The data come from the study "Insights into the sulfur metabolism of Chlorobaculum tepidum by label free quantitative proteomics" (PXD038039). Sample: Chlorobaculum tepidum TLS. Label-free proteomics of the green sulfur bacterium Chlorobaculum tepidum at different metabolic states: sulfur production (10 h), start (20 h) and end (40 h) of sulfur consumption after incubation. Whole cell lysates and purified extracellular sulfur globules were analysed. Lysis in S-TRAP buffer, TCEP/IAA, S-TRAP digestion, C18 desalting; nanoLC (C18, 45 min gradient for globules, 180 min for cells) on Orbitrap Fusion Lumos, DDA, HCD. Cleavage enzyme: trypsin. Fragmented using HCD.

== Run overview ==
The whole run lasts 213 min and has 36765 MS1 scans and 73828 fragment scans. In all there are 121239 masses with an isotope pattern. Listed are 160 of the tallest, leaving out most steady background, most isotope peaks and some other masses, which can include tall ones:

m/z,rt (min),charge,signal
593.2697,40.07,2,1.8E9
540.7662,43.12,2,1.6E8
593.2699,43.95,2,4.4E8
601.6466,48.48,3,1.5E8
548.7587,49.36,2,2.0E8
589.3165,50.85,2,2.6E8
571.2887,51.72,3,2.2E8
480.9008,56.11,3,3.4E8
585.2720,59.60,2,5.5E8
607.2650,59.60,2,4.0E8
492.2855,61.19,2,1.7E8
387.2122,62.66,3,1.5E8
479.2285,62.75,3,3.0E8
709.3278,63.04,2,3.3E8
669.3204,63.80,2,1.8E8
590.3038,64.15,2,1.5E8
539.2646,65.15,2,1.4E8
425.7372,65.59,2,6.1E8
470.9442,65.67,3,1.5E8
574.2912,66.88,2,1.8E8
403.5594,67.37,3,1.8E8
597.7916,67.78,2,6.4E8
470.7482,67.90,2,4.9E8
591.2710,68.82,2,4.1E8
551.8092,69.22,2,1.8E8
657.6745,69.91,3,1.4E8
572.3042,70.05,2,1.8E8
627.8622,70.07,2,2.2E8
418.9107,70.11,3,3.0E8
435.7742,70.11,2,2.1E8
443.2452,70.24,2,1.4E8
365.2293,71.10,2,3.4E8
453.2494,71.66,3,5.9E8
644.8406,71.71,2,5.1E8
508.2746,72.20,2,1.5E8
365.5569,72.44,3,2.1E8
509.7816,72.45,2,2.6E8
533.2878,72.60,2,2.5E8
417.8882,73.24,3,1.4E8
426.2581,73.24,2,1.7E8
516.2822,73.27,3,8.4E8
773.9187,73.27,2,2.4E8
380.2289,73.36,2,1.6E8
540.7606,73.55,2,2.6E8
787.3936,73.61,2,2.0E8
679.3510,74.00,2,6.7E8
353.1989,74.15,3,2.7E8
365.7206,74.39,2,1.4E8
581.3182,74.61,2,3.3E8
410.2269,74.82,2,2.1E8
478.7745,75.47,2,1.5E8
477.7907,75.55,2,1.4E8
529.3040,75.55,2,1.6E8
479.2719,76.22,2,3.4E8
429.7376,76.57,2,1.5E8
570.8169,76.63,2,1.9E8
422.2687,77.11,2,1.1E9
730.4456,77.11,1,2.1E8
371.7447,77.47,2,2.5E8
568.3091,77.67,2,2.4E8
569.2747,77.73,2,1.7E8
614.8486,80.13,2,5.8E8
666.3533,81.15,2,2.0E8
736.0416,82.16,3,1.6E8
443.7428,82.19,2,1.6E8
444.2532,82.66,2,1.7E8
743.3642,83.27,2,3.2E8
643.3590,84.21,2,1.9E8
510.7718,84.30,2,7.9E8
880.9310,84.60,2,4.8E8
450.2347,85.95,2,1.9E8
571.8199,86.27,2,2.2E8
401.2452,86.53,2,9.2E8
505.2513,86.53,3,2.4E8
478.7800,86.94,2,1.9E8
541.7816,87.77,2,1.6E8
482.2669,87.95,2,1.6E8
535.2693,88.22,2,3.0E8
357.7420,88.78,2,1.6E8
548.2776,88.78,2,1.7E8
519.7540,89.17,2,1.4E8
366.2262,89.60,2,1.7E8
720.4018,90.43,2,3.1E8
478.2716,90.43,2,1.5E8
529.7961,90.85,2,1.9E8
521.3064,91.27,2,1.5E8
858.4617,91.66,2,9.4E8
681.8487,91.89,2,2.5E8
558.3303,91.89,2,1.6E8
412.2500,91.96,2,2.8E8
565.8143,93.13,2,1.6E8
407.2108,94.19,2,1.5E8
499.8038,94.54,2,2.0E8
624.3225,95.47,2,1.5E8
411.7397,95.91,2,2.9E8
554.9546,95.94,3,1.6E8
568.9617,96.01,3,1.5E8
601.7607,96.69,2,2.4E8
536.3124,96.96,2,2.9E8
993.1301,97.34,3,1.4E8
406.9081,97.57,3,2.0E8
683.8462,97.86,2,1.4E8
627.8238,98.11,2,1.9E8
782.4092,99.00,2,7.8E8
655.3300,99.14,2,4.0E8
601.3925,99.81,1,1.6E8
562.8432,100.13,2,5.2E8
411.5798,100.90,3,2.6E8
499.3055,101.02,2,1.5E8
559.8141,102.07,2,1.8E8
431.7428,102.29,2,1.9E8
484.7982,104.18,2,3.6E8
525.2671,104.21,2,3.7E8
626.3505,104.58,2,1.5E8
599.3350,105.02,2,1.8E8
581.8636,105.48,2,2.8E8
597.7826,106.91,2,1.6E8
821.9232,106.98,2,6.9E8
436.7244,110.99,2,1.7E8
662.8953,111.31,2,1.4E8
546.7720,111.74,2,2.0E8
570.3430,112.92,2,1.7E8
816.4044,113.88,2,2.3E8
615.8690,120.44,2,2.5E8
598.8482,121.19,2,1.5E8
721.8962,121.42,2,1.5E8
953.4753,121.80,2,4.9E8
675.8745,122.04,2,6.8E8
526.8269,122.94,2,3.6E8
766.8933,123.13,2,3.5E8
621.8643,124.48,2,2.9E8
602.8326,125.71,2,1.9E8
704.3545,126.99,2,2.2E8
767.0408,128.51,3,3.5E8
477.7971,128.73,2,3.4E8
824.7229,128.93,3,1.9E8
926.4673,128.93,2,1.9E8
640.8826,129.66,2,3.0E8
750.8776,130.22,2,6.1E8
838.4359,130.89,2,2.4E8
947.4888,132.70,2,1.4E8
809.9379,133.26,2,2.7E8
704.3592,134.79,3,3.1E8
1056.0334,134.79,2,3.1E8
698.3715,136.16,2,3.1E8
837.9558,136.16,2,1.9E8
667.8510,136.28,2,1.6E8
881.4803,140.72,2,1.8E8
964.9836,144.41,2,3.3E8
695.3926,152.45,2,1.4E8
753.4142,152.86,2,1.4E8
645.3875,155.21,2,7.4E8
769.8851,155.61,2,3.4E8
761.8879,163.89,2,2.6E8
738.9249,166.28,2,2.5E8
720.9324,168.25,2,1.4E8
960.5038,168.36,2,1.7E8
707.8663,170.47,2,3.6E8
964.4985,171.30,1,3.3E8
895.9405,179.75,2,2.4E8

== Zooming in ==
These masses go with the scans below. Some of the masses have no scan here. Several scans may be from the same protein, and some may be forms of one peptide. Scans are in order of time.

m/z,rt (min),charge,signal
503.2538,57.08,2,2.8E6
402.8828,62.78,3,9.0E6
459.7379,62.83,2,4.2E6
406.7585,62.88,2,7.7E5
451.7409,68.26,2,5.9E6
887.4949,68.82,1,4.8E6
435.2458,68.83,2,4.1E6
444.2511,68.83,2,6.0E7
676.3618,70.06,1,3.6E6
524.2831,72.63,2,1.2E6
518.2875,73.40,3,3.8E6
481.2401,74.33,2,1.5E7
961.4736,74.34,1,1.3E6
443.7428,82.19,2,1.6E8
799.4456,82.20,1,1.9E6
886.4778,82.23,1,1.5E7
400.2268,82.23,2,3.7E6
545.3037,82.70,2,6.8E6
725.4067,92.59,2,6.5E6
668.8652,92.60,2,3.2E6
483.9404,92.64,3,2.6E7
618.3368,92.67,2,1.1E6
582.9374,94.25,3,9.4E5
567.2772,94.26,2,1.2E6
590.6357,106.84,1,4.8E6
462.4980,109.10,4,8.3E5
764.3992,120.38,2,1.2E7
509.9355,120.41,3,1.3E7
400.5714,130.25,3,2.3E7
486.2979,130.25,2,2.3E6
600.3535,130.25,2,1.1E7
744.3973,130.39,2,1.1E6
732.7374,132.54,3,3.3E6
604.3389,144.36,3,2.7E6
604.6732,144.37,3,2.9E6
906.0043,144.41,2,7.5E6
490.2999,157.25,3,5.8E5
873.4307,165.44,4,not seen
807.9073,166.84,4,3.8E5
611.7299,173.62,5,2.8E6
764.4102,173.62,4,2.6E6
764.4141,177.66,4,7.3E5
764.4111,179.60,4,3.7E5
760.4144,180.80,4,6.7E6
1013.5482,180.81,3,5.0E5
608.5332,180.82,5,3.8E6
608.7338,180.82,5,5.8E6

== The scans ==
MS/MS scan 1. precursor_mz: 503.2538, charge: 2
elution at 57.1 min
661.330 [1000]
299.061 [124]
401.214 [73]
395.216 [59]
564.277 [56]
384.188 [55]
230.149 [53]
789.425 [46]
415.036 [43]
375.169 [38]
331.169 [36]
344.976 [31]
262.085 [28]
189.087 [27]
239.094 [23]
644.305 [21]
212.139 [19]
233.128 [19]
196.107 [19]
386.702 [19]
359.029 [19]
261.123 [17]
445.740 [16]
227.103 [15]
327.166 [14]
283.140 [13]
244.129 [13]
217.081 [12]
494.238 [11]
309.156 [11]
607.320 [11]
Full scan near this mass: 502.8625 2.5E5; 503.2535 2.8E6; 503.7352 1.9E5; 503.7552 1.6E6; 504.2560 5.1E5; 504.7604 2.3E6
Hits:
  DTKPYPER 99%
Protein: Acetyl-coenzyme A carboxylase carboxyl transferase subunit beta (accD, Q8KC71)
Ions assigned: 189.087: a2+, 212.139: internal-TK-H2O, 217.081: b2+, 227.103: internal-PE, 230.149: internal-TK, 233.128: internal-PY-CO, 261.123: internal-PY, 327.166: b3-H2O+, 331.169: y5++, 384.188: y3-NH3+, 386.702: y6-NH3++, 395.216: y6++, 401.214: y3+, 445.740: y7++, 564.277: y4+, 644.305: y5-NH3+, 661.330: y5+, 789.425: y6+

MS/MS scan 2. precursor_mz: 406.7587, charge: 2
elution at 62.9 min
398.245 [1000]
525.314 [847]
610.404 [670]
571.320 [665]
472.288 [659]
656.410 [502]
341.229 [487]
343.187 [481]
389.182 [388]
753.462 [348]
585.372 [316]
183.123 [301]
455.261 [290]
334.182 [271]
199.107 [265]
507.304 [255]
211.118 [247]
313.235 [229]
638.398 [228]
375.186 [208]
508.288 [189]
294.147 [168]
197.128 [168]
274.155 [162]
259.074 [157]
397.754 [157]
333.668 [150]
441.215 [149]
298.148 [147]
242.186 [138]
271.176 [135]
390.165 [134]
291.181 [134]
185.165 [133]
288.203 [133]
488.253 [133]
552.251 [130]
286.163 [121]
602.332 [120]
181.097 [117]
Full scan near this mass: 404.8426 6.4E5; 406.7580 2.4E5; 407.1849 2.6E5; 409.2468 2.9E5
Hits:
  RAIPSIR 99%
Protein: Acetyl-coenzyme A carboxylase carboxyl transferase subunit beta (accD, Q8KC71)
Ions assigned: 211.118: b2-NH3+, 271.176: y2-NH3+, 288.203: y2+, 313.235: a3+, 341.229: b3+, 397.754: precursor-H2O++, 398.245: precursor-NH3++, 455.261: y4-NH3+, 472.288: y4+, 507.304: b5-H2O+, 508.288: b5-NH3+, 525.314: b5+, 585.372: y5+, 610.404: a6+, 638.398: b6+, 656.410: y6+

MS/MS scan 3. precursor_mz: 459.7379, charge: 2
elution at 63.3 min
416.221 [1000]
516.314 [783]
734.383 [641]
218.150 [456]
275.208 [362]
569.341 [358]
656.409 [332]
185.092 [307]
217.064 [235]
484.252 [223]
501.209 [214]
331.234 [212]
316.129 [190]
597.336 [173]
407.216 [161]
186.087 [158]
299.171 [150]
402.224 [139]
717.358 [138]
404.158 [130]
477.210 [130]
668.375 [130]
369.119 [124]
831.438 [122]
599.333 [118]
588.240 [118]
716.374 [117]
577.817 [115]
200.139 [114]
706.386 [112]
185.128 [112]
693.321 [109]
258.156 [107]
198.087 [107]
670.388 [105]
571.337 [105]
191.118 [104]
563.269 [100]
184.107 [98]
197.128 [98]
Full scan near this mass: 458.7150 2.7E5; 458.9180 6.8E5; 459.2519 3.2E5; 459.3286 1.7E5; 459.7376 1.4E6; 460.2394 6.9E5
Hits:
  SPW[Dioxidation]GQLAK 90%
Protein: Large ribosomal subunit protein uL2 (rplB, Q8KAH5)
Ions assigned: 185.092: b2+, 185.128: internal-LA, 186.087: internal-GQ, 200.139: y2-H2O+, 218.150: y2+, 299.171: internal-GQL, 316.129: internal-PW[Dioxidation], 331.234: y3+, 404.158: internal-W[Dioxidation]GQ, 416.221: y7++, 501.209: internal-PW[Dioxidation]GQ, 516.314: y5+, 588.240: b5+, 717.358: y6-NH3+, 734.383: y6+, 831.438: y7+

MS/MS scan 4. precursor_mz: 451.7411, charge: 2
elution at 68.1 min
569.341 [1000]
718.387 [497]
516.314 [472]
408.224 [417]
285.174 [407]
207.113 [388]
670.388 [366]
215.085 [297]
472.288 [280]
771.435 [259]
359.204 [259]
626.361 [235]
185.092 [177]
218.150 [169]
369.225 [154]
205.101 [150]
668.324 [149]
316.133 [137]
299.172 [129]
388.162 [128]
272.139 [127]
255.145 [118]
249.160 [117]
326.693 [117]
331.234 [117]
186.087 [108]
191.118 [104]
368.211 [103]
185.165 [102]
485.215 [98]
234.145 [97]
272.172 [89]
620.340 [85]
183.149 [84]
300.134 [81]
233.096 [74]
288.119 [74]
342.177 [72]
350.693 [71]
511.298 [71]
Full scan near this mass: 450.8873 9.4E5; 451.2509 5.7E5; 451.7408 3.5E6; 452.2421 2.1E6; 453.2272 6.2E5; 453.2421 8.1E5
Relative to scan 3, this peptide measures about 15.99 Da lighter. Recurring here: that scan's b2+, y2+, y3+ and y5+. Shifted by that mass, divided by the ion's charge: scan 3's y6+ to 718.387, y7++ to 408.224.
Hits:
  SPW[Oxidation]GQLAK 90%
Protein: Large ribosomal subunit protein uL2 (rplB, Q8KAH5)
Ions assigned: 185.092: b2+, 218.150: y2+, 299.172: internal-GQL, 331.234: y3+, 388.162: internal-W[Oxidation]GQ, 408.224: y7++, 485.215: internal-PW[Oxidation]GQ, 516.314: y5+, 718.387: y6+

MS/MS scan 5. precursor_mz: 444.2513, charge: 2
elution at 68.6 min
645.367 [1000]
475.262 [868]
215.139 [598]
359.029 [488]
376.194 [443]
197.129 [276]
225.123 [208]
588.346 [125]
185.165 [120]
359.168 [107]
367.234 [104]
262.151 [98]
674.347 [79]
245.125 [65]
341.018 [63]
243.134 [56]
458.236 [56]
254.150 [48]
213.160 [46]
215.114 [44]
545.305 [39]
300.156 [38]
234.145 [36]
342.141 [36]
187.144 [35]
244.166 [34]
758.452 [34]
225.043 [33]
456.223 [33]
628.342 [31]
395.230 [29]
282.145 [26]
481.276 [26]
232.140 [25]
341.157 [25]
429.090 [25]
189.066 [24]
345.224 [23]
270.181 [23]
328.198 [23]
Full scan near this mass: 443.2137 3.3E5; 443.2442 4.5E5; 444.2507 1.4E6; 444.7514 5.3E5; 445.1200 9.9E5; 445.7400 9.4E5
Hits:
  ELGLVNSR 99%
Protein: fructose-bisphosphate aldolase (fbaA, Q8KDJ7)
Ions assigned: 185.165: internal-LV-CO, 213.160: internal-LV, 215.139: a2+, 225.123: b2-H2O+, 243.134: b2+, 245.125: y2-NH3+, 262.151: y2+, 270.181: internal-GLV, 282.145: b3-H2O+, 300.156: b3+, 359.168: y3-NH3+, 376.194: y3+, 395.230: b4-H2O+, 458.236: y4-NH3+, 475.262: y4+, 588.346: y5+, 628.342: y6-NH3+, 645.367: y6+, 758.452: y7+

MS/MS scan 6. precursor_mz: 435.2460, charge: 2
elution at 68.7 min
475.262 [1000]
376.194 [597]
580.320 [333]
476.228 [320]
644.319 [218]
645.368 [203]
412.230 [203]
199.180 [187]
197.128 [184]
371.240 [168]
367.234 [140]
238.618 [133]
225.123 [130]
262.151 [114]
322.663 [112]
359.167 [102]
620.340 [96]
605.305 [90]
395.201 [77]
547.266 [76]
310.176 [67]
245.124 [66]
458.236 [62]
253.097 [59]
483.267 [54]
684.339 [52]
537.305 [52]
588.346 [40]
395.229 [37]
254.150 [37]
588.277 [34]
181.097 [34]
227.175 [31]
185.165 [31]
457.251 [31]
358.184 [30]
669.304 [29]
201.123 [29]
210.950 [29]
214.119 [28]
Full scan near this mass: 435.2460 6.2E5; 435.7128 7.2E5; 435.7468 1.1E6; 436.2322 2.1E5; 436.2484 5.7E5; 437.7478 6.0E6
Compared with scan 5, this peptide measures about 18.01 Da lighter. Shared peaks include scan 5's y2+, y3+, y4+, y5+ and y6+. Moved by the same mass: that scan's b2+ to 225.123.
Hits:
  [Glu->pyro-Glu]-ELGLVNSR 75%
  something unlisted 25%
Protein: fructose-bisphosphate aldolase (fbaA, Q8KDJ7), if the peptide is right
Ions assigned: 197.128: a2+, 214.119: internal-VN, 225.123: b2+, 245.124: y2-NH3+, 254.150: a3+, 262.151: y2+, 358.184: y3-H2O+, 359.167: y3-NH3+, 367.234: a4+, 376.194: y3+, 395.229: b4+, 457.251: y4-H2O+, 458.236: y4-NH3+, 475.262: y4+, 588.346: y5+, 645.368: y6+

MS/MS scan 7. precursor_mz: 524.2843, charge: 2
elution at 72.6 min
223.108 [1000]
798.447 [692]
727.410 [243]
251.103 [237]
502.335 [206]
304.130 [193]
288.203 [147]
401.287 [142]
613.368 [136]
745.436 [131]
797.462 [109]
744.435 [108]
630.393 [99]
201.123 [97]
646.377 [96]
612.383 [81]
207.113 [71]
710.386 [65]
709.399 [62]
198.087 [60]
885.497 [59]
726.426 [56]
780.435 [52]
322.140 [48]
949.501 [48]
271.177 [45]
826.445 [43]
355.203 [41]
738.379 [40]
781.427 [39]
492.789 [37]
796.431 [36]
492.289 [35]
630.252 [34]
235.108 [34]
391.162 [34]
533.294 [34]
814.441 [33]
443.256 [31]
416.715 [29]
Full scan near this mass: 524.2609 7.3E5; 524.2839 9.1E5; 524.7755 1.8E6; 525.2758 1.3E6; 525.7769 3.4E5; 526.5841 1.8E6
Hits: no reliable match

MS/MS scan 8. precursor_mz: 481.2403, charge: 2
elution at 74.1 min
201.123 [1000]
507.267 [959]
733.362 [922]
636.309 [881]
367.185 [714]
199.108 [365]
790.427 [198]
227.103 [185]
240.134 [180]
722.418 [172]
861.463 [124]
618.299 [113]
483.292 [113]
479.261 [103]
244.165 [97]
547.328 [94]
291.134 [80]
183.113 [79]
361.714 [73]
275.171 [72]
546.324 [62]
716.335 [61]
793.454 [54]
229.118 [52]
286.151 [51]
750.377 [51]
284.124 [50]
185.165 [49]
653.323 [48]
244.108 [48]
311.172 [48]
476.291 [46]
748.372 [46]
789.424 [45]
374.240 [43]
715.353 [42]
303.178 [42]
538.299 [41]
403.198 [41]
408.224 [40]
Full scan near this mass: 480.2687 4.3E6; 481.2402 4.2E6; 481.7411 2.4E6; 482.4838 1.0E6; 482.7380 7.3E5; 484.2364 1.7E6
Hits:
  DLPEGFQR 99%
Protein: Acetyl-coenzyme A carboxylase carboxyl transferase subunit beta (accD, Q8KC71)
Ions assigned: 199.108: internal-PE-CO, 201.123: a2+, 227.103: internal-PE, 229.118: b2+, 284.124: internal-PEG, 286.151: y2-NH3+, 303.178: y2+, 367.185: y6++, 507.267: y4+, 618.299: y5-H2O+, 636.309: y5+, 715.353: y6-H2O+, 716.335: y6-NH3+, 733.362: y6+
Further peaks fit a co-eluting peptide: VAGWATVGAK [z=2] - 275.171: y3+, 374.240: y4+, 546.324: y6+, 789.424: y8+

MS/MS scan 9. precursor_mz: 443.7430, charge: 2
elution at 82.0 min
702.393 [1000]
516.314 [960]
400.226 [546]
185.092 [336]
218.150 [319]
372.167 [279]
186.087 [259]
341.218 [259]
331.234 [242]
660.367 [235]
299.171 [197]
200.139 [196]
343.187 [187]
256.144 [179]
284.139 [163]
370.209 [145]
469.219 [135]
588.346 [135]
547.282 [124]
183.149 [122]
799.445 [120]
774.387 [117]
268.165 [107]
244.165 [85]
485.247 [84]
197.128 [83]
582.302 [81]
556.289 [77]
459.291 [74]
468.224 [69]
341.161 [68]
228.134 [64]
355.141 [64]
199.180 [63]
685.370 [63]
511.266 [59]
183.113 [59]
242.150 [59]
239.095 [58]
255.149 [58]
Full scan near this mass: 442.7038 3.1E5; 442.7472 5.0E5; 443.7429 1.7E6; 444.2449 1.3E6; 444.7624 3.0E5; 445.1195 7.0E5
Compared with scan 4, the neutral mass is about 16.00 Da lighter. Recurring here: that scan's b2+, y2+, y3+ and y5+. Shifted by that mass, divided by the ion's charge: that scan's y6+ to 702.393, y7++ to 400.226.
Hits:
  SPWGQLAK 99%
Protein: Large ribosomal subunit protein uL2 (rplB, Q8KAH5)
Ions assigned: 185.092: b2+, 186.087: internal-GQ, 200.139: y2-H2O+, 218.150: y2+, 242.150: internal-QL, 256.144: internal-PW-CO, 284.139: internal-PW, 299.171: internal-GQL, 331.234: y3+, 341.161: internal-PWG, 343.187: y6-NH3++, 370.209: internal-GQLA, 372.167: internal-WGQ, 400.226: y7++, 459.291: y4+, 469.219: internal-PWGQ, 485.247: internal-WGQL, 516.314: y5+, 582.302: internal-PWGQL, 685.370: y6-NH3+, 702.393: y6+, 799.445: y7+

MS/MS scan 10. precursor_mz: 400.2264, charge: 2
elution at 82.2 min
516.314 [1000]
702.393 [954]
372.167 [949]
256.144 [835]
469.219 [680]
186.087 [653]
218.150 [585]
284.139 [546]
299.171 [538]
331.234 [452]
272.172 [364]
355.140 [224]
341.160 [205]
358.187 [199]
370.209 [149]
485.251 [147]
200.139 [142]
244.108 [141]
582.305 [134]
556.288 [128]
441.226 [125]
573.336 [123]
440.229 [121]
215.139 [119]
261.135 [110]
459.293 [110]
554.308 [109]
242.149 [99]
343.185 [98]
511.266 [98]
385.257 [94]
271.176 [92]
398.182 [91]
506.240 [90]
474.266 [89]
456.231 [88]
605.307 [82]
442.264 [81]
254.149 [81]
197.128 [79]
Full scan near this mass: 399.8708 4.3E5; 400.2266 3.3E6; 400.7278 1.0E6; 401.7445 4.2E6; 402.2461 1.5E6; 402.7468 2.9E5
Compared with scan 9, this peptide measures about 87.03 Da lighter. Shared peaks include scan 9's y2+, y3+, y4+, y5+ and y6+.
Hits:
  PWGQLAK 98%
Protein: Large ribosomal subunit protein uL2 (rplB, Q8KAH5)
Ions assigned: 186.087: internal-GQ, 200.139: y2-H2O+, 218.150: y2+, 242.149: internal-QL, 244.108: internal-WG, 256.144: a2+, 284.139: b2+, 299.171: internal-GQL, 331.234: y3+, 341.160: b3+, 343.185: y6-NH3++, 370.209: internal-GQLA, 372.167: internal-WGQ, 441.226: a4+, 442.264: y4-NH3+, 459.293: y4+, 469.219: b4+, 485.251: internal-WGQL, 516.314: y5+, 554.308: a5+, 582.305: b5+, 702.393: y6+

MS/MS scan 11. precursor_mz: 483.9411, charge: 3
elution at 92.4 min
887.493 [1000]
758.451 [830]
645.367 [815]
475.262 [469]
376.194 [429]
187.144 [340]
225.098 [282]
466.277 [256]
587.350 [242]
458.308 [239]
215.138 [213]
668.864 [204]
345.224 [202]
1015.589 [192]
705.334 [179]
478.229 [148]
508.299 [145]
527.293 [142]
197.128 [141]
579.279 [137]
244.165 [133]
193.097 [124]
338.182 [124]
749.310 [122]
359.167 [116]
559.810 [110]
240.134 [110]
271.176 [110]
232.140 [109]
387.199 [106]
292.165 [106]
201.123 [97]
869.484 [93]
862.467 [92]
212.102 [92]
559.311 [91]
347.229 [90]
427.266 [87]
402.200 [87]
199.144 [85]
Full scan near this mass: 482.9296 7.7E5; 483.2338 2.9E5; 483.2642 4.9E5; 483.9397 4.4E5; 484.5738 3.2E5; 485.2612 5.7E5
Compared with scan 5, this peptide measures about 562.31 Da heavier. Shared peaks include that scan's y3+, y4+, y6+ and y7+. Moved by the same mass: scan 5's b3+ to 862.467 (b8+ here).
Hits:
  ITGYKELGLVNSR 99%
Protein: fructose-bisphosphate aldolase (fbaA, Q8KDJ7)
Ions assigned: 187.144: a2+, 197.128: b2-H2O+, 215.138: b2+, 244.165: a3+, 292.165: internal-YK, 359.167: y3-NH3+, 376.194: y3+, 475.262: y4+, 478.229: internal-GYKE, 508.299: y9++, 645.367: y6+, 668.864: y12++, 758.451: y7+, 862.467: b8+, 869.484: y8-H2O+, 887.493: y8+, 1015.589: y9+

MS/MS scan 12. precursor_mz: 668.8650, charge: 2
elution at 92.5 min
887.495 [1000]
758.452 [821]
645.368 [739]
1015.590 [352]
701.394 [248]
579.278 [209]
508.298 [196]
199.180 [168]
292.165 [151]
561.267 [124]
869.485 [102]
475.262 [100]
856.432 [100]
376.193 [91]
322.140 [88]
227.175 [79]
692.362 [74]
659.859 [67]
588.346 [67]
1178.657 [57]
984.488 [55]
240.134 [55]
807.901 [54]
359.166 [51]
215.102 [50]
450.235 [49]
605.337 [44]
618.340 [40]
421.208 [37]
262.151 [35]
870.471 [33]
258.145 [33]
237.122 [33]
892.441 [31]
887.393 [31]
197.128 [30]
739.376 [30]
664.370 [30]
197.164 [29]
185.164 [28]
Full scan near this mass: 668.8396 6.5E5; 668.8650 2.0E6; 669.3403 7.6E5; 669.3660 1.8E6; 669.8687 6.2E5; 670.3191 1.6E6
Compared with scan 11, the neutral mass is about 113.09 Da lighter. Recurring here: scan 11's y3+, y4+, y6+, y7+, y8+, y9+ and y9++.
Hits:
  TGYKELGLVNSR 99%
Protein: fructose-bisphosphate aldolase (fbaA, Q8KDJ7)
Ions assigned: 240.134: internal-KE-H2O, 258.145: internal-KE, 262.151: y2+, 292.165: internal-YK, 322.140: b3+, 359.166: y3-NH3+, 376.193: y3+, 421.208: internal-YKE, 450.235: b4+, 475.262: y4+, 508.298: y9++, 561.267: b5-H2O+, 579.278: b5+, 588.346: y5+, 618.340: y11++, 645.368: y6+, 659.859: precursor-H2O++, 664.370: a6+, 692.362: b6+, 758.452: y7+, 869.485: y8-H2O+, 870.471: y8-NH3+, 887.495: y8+, 1015.590: y9+, 1178.657: y10+

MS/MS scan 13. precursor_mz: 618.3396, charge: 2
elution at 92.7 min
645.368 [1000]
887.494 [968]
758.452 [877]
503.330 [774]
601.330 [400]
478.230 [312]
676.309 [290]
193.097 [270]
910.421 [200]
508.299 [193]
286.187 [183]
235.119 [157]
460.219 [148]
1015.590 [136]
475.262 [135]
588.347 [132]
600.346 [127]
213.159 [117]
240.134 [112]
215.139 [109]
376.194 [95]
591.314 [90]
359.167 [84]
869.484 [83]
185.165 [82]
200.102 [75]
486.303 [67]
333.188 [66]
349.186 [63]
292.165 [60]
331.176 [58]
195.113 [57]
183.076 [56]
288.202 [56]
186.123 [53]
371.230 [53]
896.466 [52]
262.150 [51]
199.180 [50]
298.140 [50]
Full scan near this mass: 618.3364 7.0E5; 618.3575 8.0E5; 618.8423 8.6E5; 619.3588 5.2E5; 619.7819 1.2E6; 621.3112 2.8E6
Relative to scan 12, the neutral mass is about 101.05 Da lighter. Shared peaks include that scan's y3+, y4+, y5+, y6+, y7+, y8+, y9+ and y9++. Shifted by that mass: that scan's b4+ to 349.186 (b3+ here), b5+ to 478.230 (b4+ here), b6+ to 591.314 (b5+ here).
Hits:
  GYKELGLVNSR 99%
Protein: fructose-bisphosphate aldolase (fbaA, Q8KDJ7)
Ions assigned: 185.165: internal-LV-CO, 193.097: a2+, 213.159: internal-LV, 262.150: y2+, 292.165: internal-YK, 331.176: b3-H2O+, 349.186: b3+, 359.167: y3-NH3+, 371.230: internal-KEL, 376.194: y3+, 460.219: b4-H2O+, 475.262: y4+, 478.230: b4+, 508.299: y9++, 588.347: y5+, 591.314: b5+, 645.368: y6+, 758.452: y7+, 869.484: y8-H2O+, 887.494: y8+, 1015.590: y9+

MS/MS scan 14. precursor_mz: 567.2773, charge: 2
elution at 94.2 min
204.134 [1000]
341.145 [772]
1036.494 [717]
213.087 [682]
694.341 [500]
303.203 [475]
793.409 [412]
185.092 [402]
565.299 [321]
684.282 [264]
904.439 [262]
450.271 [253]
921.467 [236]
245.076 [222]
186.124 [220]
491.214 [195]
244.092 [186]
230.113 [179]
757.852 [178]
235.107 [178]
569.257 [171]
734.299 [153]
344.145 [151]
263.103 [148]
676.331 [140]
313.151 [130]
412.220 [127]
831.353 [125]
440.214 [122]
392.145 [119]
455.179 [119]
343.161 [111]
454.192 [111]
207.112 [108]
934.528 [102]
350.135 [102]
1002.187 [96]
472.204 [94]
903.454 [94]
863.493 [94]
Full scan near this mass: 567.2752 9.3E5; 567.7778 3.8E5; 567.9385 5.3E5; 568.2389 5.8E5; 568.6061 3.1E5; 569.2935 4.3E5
Hits:
  PDQVEDFVGK 99%
Protein: fructose-bisphosphate aldolase (fbaA, Q8KDJ7)
Ions assigned: 185.092: a2+, 186.124: y2-H2O+, 204.134: y2+, 213.087: b2+, 235.107: internal-DF-CO, 244.092: internal-DQ, 245.076: internal-ED, 263.103: internal-DF, 303.203: y3+, 313.151: a3+, 341.145: b3+, 343.161: internal-DQV, 344.145: internal-VED, 392.145: internal-EDF, 412.220: a4+, 440.214: b4+, 450.271: y4+, 472.204: internal-DQVE, 491.214: internal-VEDF, 565.299: y5+, 569.257: b5+, 676.331: y6-H2O+, 684.282: b6+, 694.341: y6+, 793.409: y7+, 831.353: b7+, 903.454: y8-H2O+, 904.439: y8-NH3+, 921.467: y8+, 1036.494: y9+

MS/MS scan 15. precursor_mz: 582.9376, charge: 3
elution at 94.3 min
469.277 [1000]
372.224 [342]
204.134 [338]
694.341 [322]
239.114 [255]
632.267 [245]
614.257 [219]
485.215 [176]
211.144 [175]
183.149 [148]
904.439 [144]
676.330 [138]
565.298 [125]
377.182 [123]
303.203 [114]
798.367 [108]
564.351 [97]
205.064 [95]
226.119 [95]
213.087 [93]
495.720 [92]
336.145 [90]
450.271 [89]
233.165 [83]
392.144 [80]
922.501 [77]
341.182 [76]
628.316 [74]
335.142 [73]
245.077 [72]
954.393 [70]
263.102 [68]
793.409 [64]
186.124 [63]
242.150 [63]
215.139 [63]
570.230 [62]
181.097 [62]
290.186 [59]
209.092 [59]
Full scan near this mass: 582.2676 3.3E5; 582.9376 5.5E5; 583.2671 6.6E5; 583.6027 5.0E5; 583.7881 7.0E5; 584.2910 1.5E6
Compared with scan 14, this peptide measures about 613.25 Da heavier. The two peak together, so the shorter may have broken off the longer in the ion source. Recurring here: scan 14's y2+, y3+, y4+, y5+, y6+ and y7+. Shifted by that mass: scan 14's b3+ to 954.393 (b8+ here).
Hits:
  HTYTEPD[Dehydrated]QVEDFVGK 85%
  something unlisted 15%
Protein: fructose-bisphosphate aldolase (fbaA, Q8KDJ7)
Ions assigned: 186.124: y2-H2O+, 204.134: y2+, 239.114: b2+, 303.203: y3+, 392.144: internal-EDF, 450.271: y4+, 485.215: b4-H2O+, 565.298: y5+, 614.257: b5-H2O+, 632.267: b5+, 676.330: y6-H2O+, 694.341: y6+, 793.409: y7+, 904.439: y8-NH3+, 954.393: b8+

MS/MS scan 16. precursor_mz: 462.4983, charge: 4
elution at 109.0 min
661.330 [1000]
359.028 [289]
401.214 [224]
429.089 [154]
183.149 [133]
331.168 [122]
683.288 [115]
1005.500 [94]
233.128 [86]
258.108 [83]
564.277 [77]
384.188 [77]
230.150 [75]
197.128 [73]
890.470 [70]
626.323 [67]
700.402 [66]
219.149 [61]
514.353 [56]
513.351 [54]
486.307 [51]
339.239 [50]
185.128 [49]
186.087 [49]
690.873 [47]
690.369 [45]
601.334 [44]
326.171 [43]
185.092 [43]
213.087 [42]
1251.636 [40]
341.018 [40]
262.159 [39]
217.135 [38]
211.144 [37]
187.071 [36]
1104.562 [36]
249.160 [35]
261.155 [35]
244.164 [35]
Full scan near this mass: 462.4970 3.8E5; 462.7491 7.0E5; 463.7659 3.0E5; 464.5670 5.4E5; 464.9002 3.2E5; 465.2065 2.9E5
Against scan 1, the neutral mass is about 841.47 Da heavier. The peaks in common include scan 1's y3+, y4+, y5+ and y5++.
Hits:
  AADPLKFVDTKPYPER 99%
Protein: Acetyl-coenzyme A carboxylase carboxyl transferase subunit beta (accD, Q8KC71)
Ions assigned: 183.149: internal-PL-CO, 185.092: internal-DP-CO, 187.071: internal-AD, 211.144: internal-PL, 213.087: internal-DP, 230.150: internal-TK, 258.108: b3+, 326.171: internal-DPL, 331.168: y5++, 339.239: internal-PLK, 384.188: y3-NH3+, 401.214: y3+, 486.307: internal-PLKF, 564.277: y4+, 626.323: y10++, 661.330: y5+, 690.369: y11++, 690.873: y11++ isotope, 700.402: internal-PLKFVD, 890.470: y7+, 1005.500: y8+, 1104.562: y9+, 1251.636: y10+

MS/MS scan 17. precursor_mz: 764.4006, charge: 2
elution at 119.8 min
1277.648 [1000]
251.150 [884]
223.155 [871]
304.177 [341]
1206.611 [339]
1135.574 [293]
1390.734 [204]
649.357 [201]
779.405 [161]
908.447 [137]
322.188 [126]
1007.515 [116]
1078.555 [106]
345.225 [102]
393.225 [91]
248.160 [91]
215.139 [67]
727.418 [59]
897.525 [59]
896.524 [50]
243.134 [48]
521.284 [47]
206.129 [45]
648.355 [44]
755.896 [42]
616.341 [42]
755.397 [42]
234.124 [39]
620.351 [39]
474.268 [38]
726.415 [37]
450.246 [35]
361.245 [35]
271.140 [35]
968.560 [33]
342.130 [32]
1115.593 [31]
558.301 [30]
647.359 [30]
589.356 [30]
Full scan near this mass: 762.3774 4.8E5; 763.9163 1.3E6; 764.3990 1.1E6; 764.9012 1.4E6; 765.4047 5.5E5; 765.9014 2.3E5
Hits:
  HLAAGAVEYAAELGR 99%
Protein: fructose-bisphosphate aldolase (fbaA, Q8KDJ7)
Ions assigned: 215.139: internal-EL-CO, 223.155: a2+, 243.134: internal-EL, 251.150: b2+, 271.140: internal-AAGA, 304.177: b3-H2O+, 322.188: b3+, 345.225: y3+, 393.225: b4+, 450.246: b5+, 474.268: y4+, 521.284: b6+, 616.341: y6+, 620.351: b7+, 755.397: precursor-H2O++, 755.896: precursor-H2O++ isotope, 779.405: y7+, 908.447: y8+, 1007.515: y9+, 1078.555: y10+, 1135.574: y11+, 1206.611: y12+, 1277.648: y13+, 1390.734: y14+
Further peaks fit a co-eluting peptide: AVLEM[Oxidation]AGIHDILTK [z=2] - 248.160: y2+, 361.245: y3+, 589.356: y5+, 726.415: y6+, 896.524: y8+

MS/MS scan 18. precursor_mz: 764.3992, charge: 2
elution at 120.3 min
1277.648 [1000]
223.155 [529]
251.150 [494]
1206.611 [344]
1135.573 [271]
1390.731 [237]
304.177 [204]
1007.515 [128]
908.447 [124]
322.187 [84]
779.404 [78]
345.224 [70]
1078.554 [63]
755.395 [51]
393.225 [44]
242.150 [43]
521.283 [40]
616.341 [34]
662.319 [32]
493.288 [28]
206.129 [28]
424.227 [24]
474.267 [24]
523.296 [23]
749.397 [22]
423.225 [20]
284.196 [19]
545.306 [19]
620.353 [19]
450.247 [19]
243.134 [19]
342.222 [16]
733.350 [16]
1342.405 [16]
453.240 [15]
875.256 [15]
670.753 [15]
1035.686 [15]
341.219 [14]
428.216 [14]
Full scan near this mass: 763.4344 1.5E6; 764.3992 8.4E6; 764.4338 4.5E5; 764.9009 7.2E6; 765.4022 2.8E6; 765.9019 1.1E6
Same precursor as scan 17. The peaks in common include that scan's y7+, y8+, y9+, y10+, y11+, y12+, y13+ and y14+.
Hits:
  HLAAGAVEYAAELGR 99%
Protein: fructose-bisphosphate aldolase (fbaA, Q8KDJ7)
Ions assigned: 223.155: a2+, 243.134: internal-EL, 251.150: b2+, 304.177: b3-H2O+, 322.187: b3+, 345.224: y3+, 393.225: b4+, 450.247: b5+, 474.267: y4+, 493.288: a6+, 521.283: b6+, 545.306: y5+, 616.341: y6+, 620.353: b7+, 749.397: b8+, 755.395: precursor-H2O++, 779.404: y7+, 908.447: y8+, 1007.515: y9+, 1078.554: y10+, 1135.573: y11+, 1206.611: y12+, 1277.648: y13+, 1390.731: y14+

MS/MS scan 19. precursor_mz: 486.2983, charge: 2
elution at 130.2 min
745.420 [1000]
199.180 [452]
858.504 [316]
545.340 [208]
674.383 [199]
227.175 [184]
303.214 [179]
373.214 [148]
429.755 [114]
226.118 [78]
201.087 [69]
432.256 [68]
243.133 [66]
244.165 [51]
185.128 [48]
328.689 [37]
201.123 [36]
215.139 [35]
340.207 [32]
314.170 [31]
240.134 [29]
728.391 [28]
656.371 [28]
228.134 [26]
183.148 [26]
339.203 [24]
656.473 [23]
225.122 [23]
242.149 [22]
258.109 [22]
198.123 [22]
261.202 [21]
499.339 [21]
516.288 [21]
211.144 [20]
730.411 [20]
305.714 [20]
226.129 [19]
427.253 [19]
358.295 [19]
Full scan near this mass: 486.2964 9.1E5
Hits:
  ILAEIEKR 99%
Protein: fructose-bisphosphate aldolase (fbaA, Q8KDJ7)
Ions assigned: 185.128: internal-LA, 199.180: a2+, 201.087: internal-AE, 215.139: internal-EI-CO, 225.122: internal-EI-H2O, 227.175: b2+, 243.133: internal-EI, 303.214: y2+, 314.170: internal-LAE, 328.689: y5-H2O++, 373.214: y6++, 427.253: b4+, 429.755: y7++, 432.256: y3+, 545.340: y4+, 656.371: y5-H2O+, 674.383: y5+, 728.391: y6-NH3+, 745.420: y6+, 858.504: y7+

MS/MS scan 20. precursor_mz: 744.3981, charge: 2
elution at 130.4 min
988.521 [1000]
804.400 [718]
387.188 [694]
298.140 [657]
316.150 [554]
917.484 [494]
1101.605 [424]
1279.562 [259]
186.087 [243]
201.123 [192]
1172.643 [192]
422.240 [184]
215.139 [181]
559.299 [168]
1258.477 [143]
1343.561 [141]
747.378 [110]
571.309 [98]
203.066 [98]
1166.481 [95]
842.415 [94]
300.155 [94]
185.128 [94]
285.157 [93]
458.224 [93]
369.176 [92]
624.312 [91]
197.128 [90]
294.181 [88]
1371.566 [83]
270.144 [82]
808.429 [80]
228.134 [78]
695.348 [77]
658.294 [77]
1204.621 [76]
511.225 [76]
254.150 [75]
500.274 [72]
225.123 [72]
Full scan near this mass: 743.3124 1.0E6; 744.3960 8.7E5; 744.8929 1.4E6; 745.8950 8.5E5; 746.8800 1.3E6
Hits:
  DSLAIAIGTSHGAFK 99%
Protein: fructose-bisphosphate aldolase (fbaA, Q8KDJ7)
Ions assigned: 185.128: internal-LA, 201.123: internal-SL, 203.066: b2+, 294.181: y2+, 298.140: b3-H2O+, 316.150: b3+, 369.176: b4-H2O+, 387.188: b4+, 422.240: y4+, 500.274: b5+, 559.299: y5+, 571.309: b6+, 747.378: y7+, 804.400: y8+, 917.484: y9+, 988.521: y10+, 1101.605: y11+, 1172.643: y12+

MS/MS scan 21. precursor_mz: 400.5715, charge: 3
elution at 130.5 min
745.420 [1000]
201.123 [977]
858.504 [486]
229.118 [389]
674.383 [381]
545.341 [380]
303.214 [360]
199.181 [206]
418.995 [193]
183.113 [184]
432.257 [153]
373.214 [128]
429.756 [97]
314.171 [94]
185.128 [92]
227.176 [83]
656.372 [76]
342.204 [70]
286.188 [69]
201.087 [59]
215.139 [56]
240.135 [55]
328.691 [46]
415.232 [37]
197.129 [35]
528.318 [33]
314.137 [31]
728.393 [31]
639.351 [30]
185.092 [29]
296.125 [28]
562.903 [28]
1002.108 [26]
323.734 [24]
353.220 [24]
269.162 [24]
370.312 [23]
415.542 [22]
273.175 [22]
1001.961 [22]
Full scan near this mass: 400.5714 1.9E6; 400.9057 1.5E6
Compared with scan 19, the neutral mass is about 228.11 Da heavier. The two peak together, so the shorter may have broken off the longer in the ion source. Recurring here: scan 19's y2+, y3+, y4+, y5+, y6+, y6++, y7+ and y7++.
Hits:
  LDILAEIEKR 99%
Protein: fructose-bisphosphate aldolase (fbaA, Q8KDJ7)
Ions assigned: 185.128: internal-LA, 199.181: internal-IL-CO, 201.087: internal-AE, 201.123: a2+, 227.176: internal-IL, 229.118: b2+, 273.175: y4++, 286.188: y2-NH3+, 303.214: y2+, 314.171: internal-LAE, 328.691: y5-H2O++, 342.204: b3+, 373.214: y6++, 415.232: y3-NH3+, 429.756: y7++, 432.257: y3+, 528.318: y4-NH3+, 545.341: y4+, 656.372: y5-H2O+, 674.383: y5+, 728.393: y6-NH3+, 745.420: y6+, 858.504: y7+

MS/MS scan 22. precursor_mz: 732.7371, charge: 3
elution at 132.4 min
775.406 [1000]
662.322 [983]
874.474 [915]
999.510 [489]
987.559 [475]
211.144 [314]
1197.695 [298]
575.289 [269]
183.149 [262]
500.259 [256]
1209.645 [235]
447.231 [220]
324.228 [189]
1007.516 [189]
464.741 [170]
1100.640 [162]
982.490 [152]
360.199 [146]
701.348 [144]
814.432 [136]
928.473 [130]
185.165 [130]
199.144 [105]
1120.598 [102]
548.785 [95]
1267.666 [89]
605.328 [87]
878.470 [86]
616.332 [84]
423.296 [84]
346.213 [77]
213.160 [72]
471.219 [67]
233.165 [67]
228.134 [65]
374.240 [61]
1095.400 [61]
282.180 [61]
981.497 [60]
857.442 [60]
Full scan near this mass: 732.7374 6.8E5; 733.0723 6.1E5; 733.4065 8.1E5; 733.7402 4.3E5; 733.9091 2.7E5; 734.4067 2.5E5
Hits:
  AADKSVELNAPLIVISQSGGAR 99%
Protein: Acetyl-coenzyme A carboxylase carboxyl transferase subunit beta (accD, Q8KC71)
Ions assigned: 183.149: internal-PL-CO, 185.165: internal-IV-CO, 211.144: internal-PL, 213.160: internal-IV, 228.134: internal-LN, 282.180: internal-APL, 324.228: internal-PLI, 360.199: y4+, 423.296: internal-PLIV, 447.231: y5+, 464.741: b9++, 500.259: b10++, 548.785: b11++, 575.289: y6+, 605.328: b12++, 662.322: y7+, 701.348: b7+, 775.406: y8+, 814.432: b8+, 857.442: y9-NH3+, 874.474: y9+, 928.473: b9+, 981.497: b10-H2O+, 982.490: b10-NH3+, 987.559: y10+, 999.510: b10+, 1100.640: y11+, 1197.695: y12+, 1209.645: b12+
Further peaks fit a co-eluting peptide: VVFLENYNIGVAK [z=2] - 199.144: b2+, 346.213: b3+, 374.240: y4+, 878.470: y8+, 1007.516: y9+, 1120.598: y10+, 1267.666: y11+

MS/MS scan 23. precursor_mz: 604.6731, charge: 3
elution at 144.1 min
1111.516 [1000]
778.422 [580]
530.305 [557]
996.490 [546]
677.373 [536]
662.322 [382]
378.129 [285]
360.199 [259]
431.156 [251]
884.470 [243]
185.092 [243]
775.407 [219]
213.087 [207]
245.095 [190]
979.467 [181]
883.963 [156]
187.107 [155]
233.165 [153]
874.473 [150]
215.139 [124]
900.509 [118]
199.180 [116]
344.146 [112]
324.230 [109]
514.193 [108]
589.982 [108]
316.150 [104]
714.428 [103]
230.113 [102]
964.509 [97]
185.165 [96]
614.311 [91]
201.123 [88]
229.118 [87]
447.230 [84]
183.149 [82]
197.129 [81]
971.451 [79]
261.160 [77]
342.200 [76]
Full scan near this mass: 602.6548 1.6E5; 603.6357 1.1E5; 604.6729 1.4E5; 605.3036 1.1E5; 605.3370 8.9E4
Hits:
  SVELNAPLIVISQSGGAR at M+1 90%
Protein: Acetyl-coenzyme A carboxylase carboxyl transferase subunit beta (accD, Q8KC71)
Ions assigned: 187.107: b2+, 316.150: b3+, 360.199: y4+, 447.230: y5+, 614.311: b6+, 662.322: y7+, 775.407: y8+, 874.473: y9+

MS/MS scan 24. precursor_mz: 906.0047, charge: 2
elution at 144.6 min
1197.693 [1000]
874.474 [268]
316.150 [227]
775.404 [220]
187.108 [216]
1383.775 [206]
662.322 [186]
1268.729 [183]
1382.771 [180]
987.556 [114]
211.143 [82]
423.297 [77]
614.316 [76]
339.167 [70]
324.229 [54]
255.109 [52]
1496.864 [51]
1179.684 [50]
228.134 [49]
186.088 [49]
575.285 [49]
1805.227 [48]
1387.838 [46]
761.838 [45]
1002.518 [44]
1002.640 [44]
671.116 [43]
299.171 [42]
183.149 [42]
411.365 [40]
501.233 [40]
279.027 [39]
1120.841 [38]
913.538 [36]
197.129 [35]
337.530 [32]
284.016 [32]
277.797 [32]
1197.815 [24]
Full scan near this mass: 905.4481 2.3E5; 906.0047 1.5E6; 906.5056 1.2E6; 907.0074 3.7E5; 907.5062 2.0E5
Compared with scan 22, the neutral mass is about 385.19 Da lighter. Recurring here: scan 22's y6+, y7+, y8+, y9+, y10+ and y12+. Moved by the same mass: that scan's b7+ to 316.150 (b3+ here), b10+ to 614.316 (b6+ here).
Hits:
  SVELNAPLIVISQSGGAR 99%
Protein: Acetyl-coenzyme A carboxylase carboxyl transferase subunit beta (accD, Q8KC71)
Ions assigned: 183.149: internal-PL-CO, 186.088: internal-NA, 187.108: b2+, 211.143: internal-PL, 228.134: internal-LN, 299.171: internal-LNA, 316.150: b3+, 324.229: internal-PLI, 423.297: internal-PLIV, 575.285: y6+, 614.316: b6+, 662.322: y7+, 775.404: y8+, 874.474: y9+, 987.556: y10+, 1179.684: y12-H2O+, 1197.693: y12+, 1268.729: y13+, 1382.771: y14+, 1383.775: y14+ isotope

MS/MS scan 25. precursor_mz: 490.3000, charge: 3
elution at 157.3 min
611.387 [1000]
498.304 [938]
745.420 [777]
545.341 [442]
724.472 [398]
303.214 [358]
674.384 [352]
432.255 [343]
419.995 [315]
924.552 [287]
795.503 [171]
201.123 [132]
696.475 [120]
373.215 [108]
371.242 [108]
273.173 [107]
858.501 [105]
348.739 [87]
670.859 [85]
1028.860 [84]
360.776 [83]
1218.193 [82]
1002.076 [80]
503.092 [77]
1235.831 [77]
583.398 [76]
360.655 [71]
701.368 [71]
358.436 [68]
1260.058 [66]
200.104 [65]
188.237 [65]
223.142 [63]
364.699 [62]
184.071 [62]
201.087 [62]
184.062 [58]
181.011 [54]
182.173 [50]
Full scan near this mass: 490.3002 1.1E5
Relative to scan 21, the neutral mass is about 269.19 Da heavier. Recurring here: scan 21's y2+, y3+, y4+, y4++, y5+, y6+, y6++ and y7+. Moved by the same mass: scan 21's b2+ to 498.304 (b4+ here), b3+ to 611.387 (b5+ here).
Hits:
  IRLDILAEIEKR 99%
Protein: fructose-bisphosphate aldolase (fbaA, Q8KDJ7)
Ions assigned: 201.087: internal-AE, 273.173: y4++, 303.214: y2+, 364.699: y6-NH3++, 373.215: y6++, 432.255: y3+, 498.304: b4+, 545.341: y4+, 611.387: b5+, 674.384: y5+, 696.475: a6+, 724.472: b6+, 745.420: y6+, 795.503: b7+, 858.501: y7+, 924.552: b8+

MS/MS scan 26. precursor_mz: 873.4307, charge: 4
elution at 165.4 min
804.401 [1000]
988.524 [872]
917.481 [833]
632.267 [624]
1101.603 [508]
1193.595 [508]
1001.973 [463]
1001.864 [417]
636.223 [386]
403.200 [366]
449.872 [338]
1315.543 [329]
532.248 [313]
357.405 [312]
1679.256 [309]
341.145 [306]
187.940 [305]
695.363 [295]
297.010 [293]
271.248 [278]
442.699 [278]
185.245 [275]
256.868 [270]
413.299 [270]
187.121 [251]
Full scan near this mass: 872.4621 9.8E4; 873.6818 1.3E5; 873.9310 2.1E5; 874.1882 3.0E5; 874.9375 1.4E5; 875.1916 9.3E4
Compared with scan 20, this peptide measures about 2002.91 Da heavier. Recurring here: scan 20's y8+, y9+, y10+ and y11+.
Hits:
  HTYTEPDQVEDFVGKTGVDSLAIAIGTSHGAFK 60%
  something unlisted 40%
Protein: fructose-bisphosphate aldolase (fbaA, Q8KDJ7), if the peptide is right
Ions assigned: 341.145: internal-PDQ, 632.267: b5+, 804.401: y8+, 917.481: y9+, 988.524: y10+, 1101.603: y11+, 1315.543: b11+

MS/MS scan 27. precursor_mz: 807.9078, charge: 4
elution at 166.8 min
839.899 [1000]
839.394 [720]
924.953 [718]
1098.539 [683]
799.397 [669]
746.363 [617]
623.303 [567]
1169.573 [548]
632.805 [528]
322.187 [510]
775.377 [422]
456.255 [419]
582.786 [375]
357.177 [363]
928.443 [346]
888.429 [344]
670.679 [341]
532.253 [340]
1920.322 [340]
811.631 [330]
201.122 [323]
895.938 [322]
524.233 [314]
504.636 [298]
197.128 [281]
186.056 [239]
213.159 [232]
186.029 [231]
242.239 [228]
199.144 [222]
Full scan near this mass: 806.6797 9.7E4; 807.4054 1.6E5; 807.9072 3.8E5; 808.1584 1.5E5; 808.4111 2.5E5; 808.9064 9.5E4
Hits:
  VVEFAHQHDVTVEGELGVLAGIEDEVHATK 90%
Protein: fructose-bisphosphate aldolase (fbaA, Q8KDJ7)
Ions assigned: 199.144: b2+, 201.122: internal-VT, 213.159: internal-VL, 357.177: internal-GELG, 456.255: y4+, 532.253: b9++, 623.303: b11-H2O++, 746.363: b13++, 799.397: y7+, 839.394: b15++, 839.899: b15++ isotope, 895.938: b16++, 928.443: y8+, 1098.539: y10+, 1169.573: y11+

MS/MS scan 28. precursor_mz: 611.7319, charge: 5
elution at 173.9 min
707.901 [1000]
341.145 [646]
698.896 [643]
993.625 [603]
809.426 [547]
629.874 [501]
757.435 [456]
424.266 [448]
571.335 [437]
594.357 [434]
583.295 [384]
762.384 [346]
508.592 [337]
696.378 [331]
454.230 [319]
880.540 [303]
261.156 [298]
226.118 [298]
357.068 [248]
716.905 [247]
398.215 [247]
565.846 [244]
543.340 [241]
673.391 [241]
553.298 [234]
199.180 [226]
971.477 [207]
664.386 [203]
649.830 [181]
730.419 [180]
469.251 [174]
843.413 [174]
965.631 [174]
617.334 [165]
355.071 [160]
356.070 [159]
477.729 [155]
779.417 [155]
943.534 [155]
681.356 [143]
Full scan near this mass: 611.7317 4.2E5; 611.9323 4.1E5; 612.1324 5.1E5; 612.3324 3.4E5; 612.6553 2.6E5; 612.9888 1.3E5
Hits:
  RIPGFPIVLHGASSVPQDLVQM[Oxidation]INAHGGK 99%
Protein: fructose-bisphosphate aldolase (fbaA, Q8KDJ7)
Ions assigned: 226.118: internal-PQ, 261.156: y3+, 341.145: internal-PQD, 398.215: y4+, 424.266: b4+, 454.230: internal-PQDL, 469.251: y5+, 477.729: y9-NH3++, 508.592: y14+++, 543.340: a5+, 553.298: internal-PQDLV, 565.846: b10++, 571.335: b5+, 583.295: y6+, 594.357: b11++, 629.874: b12++, 649.830: y12++, 664.386: b13-H2O++, 673.391: b13++, 681.356: internal-PQDLVQ, 696.378: y7+, 707.901: b14-H2O++, 716.905: b14++, 757.435: b15-H2O++, 762.384: y14++, 779.417: y8-CH4SO+, 843.413: y8+, 880.540: b8+, 965.631: a9+, 971.477: y9+, 993.625: b9+

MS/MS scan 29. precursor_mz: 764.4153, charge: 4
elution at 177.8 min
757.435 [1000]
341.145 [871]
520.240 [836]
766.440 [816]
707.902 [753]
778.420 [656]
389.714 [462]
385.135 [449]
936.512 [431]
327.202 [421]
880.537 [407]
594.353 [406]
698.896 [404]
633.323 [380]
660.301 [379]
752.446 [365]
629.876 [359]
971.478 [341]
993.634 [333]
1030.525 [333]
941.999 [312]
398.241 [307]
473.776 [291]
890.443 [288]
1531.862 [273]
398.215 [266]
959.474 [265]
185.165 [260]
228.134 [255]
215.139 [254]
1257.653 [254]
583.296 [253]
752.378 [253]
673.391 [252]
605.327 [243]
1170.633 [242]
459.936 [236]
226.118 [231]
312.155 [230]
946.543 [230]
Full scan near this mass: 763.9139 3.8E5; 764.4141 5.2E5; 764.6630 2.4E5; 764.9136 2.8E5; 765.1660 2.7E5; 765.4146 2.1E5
The same neutral mass as scan 28, at another charge, but 4 min later. Shared peaks include scan 28's b8+, b9+, b11++, b12++, b13++, y4+, y6+ and y9+.
Hits:
  RIPGFPIVLHGASSVPQDLVQM[Oxidation]INAHGGK 90%
Protein: fructose-bisphosphate aldolase (fbaA, Q8KDJ7)
Ions assigned: 341.145: internal-PQD, 398.215: y4+, 583.296: y6+, 594.353: b11++, 629.876: b12++, 673.391: b13++, 707.902: b14-H2O++, 757.435: b15-H2O++, 766.440: b15++, 880.537: b8+, 890.443: y17-NH3++, 936.512: b18++, 971.478: y9+, 993.634: b9+, 1531.862: b15+

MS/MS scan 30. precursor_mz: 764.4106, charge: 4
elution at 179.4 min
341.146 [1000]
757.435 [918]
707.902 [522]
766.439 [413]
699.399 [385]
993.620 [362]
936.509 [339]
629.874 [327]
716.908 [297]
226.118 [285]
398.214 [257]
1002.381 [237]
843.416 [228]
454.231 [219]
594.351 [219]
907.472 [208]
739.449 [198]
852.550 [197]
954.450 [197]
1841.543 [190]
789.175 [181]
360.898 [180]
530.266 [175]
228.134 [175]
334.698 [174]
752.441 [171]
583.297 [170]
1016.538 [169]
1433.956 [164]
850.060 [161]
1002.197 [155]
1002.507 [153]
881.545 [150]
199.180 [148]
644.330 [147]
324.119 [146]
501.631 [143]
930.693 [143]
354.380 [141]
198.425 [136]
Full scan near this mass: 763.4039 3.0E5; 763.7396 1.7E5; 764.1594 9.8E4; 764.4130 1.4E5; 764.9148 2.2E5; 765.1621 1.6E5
The same neutral mass as scan 28, at another charge, but 5 min later. The peaks in common include scan 28's b9+, b11++, b12++, b14++, y4+, y6+ and y8+.
Hits:
  RIPGFPIVLHGASSVPQDLVQM[Oxidation]INAHGGK 90%
Protein: fructose-bisphosphate aldolase (fbaA, Q8KDJ7)
Ions assigned: 226.118: internal-PQ, 228.134: internal-VQ, 334.698: b6++, 341.146: internal-PQD, 398.214: y4+, 454.231: internal-PQDL, 583.297: y6+, 594.351: b11++, 629.874: b12++, 707.902: b14-H2O++, 716.908: b14++, 757.435: b15-H2O++, 766.439: b15++, 843.416: y8+, 907.472: y9-CH4SO+, 936.509: b18++, 954.450: y9-NH3+, 993.620: b9+

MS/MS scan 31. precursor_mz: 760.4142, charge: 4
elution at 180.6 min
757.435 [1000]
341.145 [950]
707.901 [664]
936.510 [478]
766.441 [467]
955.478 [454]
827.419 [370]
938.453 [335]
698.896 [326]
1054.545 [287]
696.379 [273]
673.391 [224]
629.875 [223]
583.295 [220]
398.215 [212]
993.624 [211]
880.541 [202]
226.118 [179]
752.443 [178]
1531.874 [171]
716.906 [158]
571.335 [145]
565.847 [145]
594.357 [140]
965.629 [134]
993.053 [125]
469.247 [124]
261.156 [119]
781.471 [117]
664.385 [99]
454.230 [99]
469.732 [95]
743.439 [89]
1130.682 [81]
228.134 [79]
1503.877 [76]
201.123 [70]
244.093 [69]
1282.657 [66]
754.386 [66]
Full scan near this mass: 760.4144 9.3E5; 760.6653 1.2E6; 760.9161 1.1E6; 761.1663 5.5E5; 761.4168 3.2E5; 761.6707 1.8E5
Against scan 30, the neutral mass is about 15.99 Da lighter. Shared peaks include scan 30's b9+, b11++, b12++, b14++, b15++, b18++, y4+ and y6+. Moved by the same mass: that scan's y8+ to 827.419.
Hits:
  RIPGFPIVLHGASSVPQDLVQMINAHGGK 99%
Protein: fructose-bisphosphate aldolase (fbaA, Q8KDJ7)
Ions assigned: 226.118: internal-PQ, 228.134: internal-VQ, 244.093: internal-QD, 261.156: y3+, 341.145: internal-PQD, 398.215: y4+, 454.230: internal-PQDL, 469.247: y5+, 469.732: y9-NH3++, 565.847: b10++, 571.335: b5+, 583.295: y6+, 594.357: b11++, 629.875: b12++, 664.385: b13-H2O++, 673.391: b13++, 696.379: y7+, 707.901: b14-H2O++, 716.906: b14++, 754.386: y14++, 757.435: b15-H2O++, 766.441: b15++, 781.471: b7+, 827.419: y8+, 880.541: b8+, 936.510: b18++, 938.453: y9-NH3+, 955.478: y9+, 965.629: a9+, 993.053: b19++, 993.624: b9+, 1054.545: y10+, 1130.682: b10+, 1282.657: y12+, 1503.877: a15+, 1531.874: b15+

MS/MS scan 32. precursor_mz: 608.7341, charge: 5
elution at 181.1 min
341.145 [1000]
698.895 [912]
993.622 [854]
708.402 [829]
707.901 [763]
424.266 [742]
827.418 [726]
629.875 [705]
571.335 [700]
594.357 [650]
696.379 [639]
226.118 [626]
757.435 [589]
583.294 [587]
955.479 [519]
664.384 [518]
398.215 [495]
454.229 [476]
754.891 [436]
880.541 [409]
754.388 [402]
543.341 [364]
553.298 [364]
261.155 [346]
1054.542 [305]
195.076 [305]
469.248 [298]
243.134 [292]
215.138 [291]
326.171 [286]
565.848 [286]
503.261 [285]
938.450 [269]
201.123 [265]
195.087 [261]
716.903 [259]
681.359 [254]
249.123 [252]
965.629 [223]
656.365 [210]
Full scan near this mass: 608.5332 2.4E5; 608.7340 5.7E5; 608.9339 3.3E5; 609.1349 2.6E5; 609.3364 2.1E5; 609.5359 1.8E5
Hits:
  RIPGFPIVLHGASSVPQDLVQMINAHGGK at M+1 99%
Protein: fructose-bisphosphate aldolase (fbaA, Q8KDJ7)
Ions assigned: 195.087: internal-HG, 226.118: internal-PQ, 261.155: y3+, 341.145: internal-PQD, 398.215: y4+, 424.266: b4+, 454.229: internal-PQDL, 469.248: y5+, 503.261: y14+++, 543.341: a5+, 553.298: internal-PQDLV, 565.848: b10++, 571.335: b5+, 583.294: y6+, 594.357: b11++, 629.875: b12++, 664.384: b13-H2O++, 681.359: internal-PQDLVQ, 696.379: y7+, 707.901: b14-H2O++, 708.402: b14-H2O++ isotope, 716.903: b14++, 754.388: y14++, 754.891: y14++ isotope, 757.435: b15-H2O++, 827.418: y8+, 880.541: b8+, 938.450: y9-NH3+, 955.479: y9+, 965.629: a9+, 993.622: b9+, 1054.542: y10+

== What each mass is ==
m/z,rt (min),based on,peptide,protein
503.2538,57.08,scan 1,DTKPYPER,accD
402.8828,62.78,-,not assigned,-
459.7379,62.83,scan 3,SPW[Dioxidation]GQLAK,rplB
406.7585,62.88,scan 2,RAIPSIR,accD
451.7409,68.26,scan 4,SPW[Oxidation]GQLAK,rplB
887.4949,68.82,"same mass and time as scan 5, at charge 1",ELGLVNSR,fbaA
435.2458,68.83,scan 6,[Glu->pyro-Glu]-ELGLVNSR (uncertain),"fbaA, if the peptide is right"
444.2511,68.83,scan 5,ELGLVNSR,fbaA
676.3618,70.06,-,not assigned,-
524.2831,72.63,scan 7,not assigned,-
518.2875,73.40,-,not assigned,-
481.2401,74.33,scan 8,DLPEGFQR,accD
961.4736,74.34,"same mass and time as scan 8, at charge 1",DLPEGFQR,accD
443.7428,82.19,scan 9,SPWGQLAK,rplB
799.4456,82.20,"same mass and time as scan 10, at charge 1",PWGQLAK,rplB
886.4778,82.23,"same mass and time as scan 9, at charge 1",SPWGQLAK,rplB
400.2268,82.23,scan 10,PWGQLAK,rplB
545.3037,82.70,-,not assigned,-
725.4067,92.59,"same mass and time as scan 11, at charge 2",ITGYKELGLVNSR,fbaA
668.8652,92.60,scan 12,TGYKELGLVNSR,fbaA
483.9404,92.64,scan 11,ITGYKELGLVNSR,fbaA
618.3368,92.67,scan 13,GYKELGLVNSR,fbaA
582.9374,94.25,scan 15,HTYTEPD[Dehydrated]QVEDFVGK,fbaA
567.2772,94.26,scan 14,PDQVEDFVGK,fbaA
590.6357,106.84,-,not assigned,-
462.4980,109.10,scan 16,AADPLKFVDTKPYPER,accD
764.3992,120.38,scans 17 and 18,HLAAGAVEYAAELGR,fbaA
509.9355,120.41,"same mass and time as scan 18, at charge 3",HLAAGAVEYAAELGR,fbaA
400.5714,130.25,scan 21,LDILAEIEKR,fbaA
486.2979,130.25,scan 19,ILAEIEKR,fbaA
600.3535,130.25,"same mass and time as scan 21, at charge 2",LDILAEIEKR,fbaA
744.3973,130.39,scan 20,DSLAIAIGTSHGAFK,fbaA
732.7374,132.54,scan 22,AADKSVELNAPLIVISQSGGAR,accD
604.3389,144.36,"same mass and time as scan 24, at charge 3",SVELNAPLIVISQSGGAR,accD
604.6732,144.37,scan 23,SVELNAPLIVISQSGGAR at M+1,accD
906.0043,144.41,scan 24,SVELNAPLIVISQSGGAR,accD
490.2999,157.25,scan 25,IRLDILAEIEKR,fbaA
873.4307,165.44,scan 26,HTYTEPDQVEDFVGKTGVDSLAIAIGTSHGAFK (uncertain),"fbaA, if the peptide is right"
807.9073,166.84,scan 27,VVEFAHQHDVTVEGELGVLAGIEDEVHATK,fbaA
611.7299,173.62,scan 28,RIPGFPIVLHGASSVPQDLVQM[Oxidation]INAHGGK,fbaA
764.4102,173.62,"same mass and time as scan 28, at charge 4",RIPGFPIVLHGASSVPQDLVQM[Oxidation]INAHGGK,fbaA
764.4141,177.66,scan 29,RIPGFPIVLHGASSVPQDLVQM[Oxidation]INAHGGK,fbaA
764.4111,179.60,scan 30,RIPGFPIVLHGASSVPQDLVQM[Oxidation]INAHGGK,fbaA
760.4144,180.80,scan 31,RIPGFPIVLHGASSVPQDLVQMINAHGGK,fbaA
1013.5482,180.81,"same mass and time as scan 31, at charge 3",RIPGFPIVLHGASSVPQDLVQMINAHGGK,fbaA
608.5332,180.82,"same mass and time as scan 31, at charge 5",RIPGFPIVLHGASSVPQDLVQMINAHGGK,fbaA
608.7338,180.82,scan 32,RIPGFPIVLHGASSVPQDLVQMINAHGGK at M+1,fbaA

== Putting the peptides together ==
- Scans 1, 2, 8, 16, 22, 23 and 24: 6 peptides of Acetyl-coenzyme A carboxylase carboxyl transferase subunit beta (accD, Q8KC71). These scans cover residues 6-12, 79-94, 145-166 and 240-247 of its 278 residues.
- Scans 3, 4, 9 and 10: 2 peptides of Large ribosomal subunit protein uL2 (rplB, Q8KAH5). These scans cover residues 250-257 of its 279 residues.
- Scans 5, 11, 12, 13, 14, 15, 17, 18, 19, 20, 21, 25, 27, 28, 29, 30, 31 and 32: 13 peptides of fructose-bisphosphate aldolase (fbaA, Q8KDJ7). These scans cover residues 4-16, 73-87, 134-178, 182-196 and 205-244 of its 323 residues. Scans 6 and 26 may belong here too.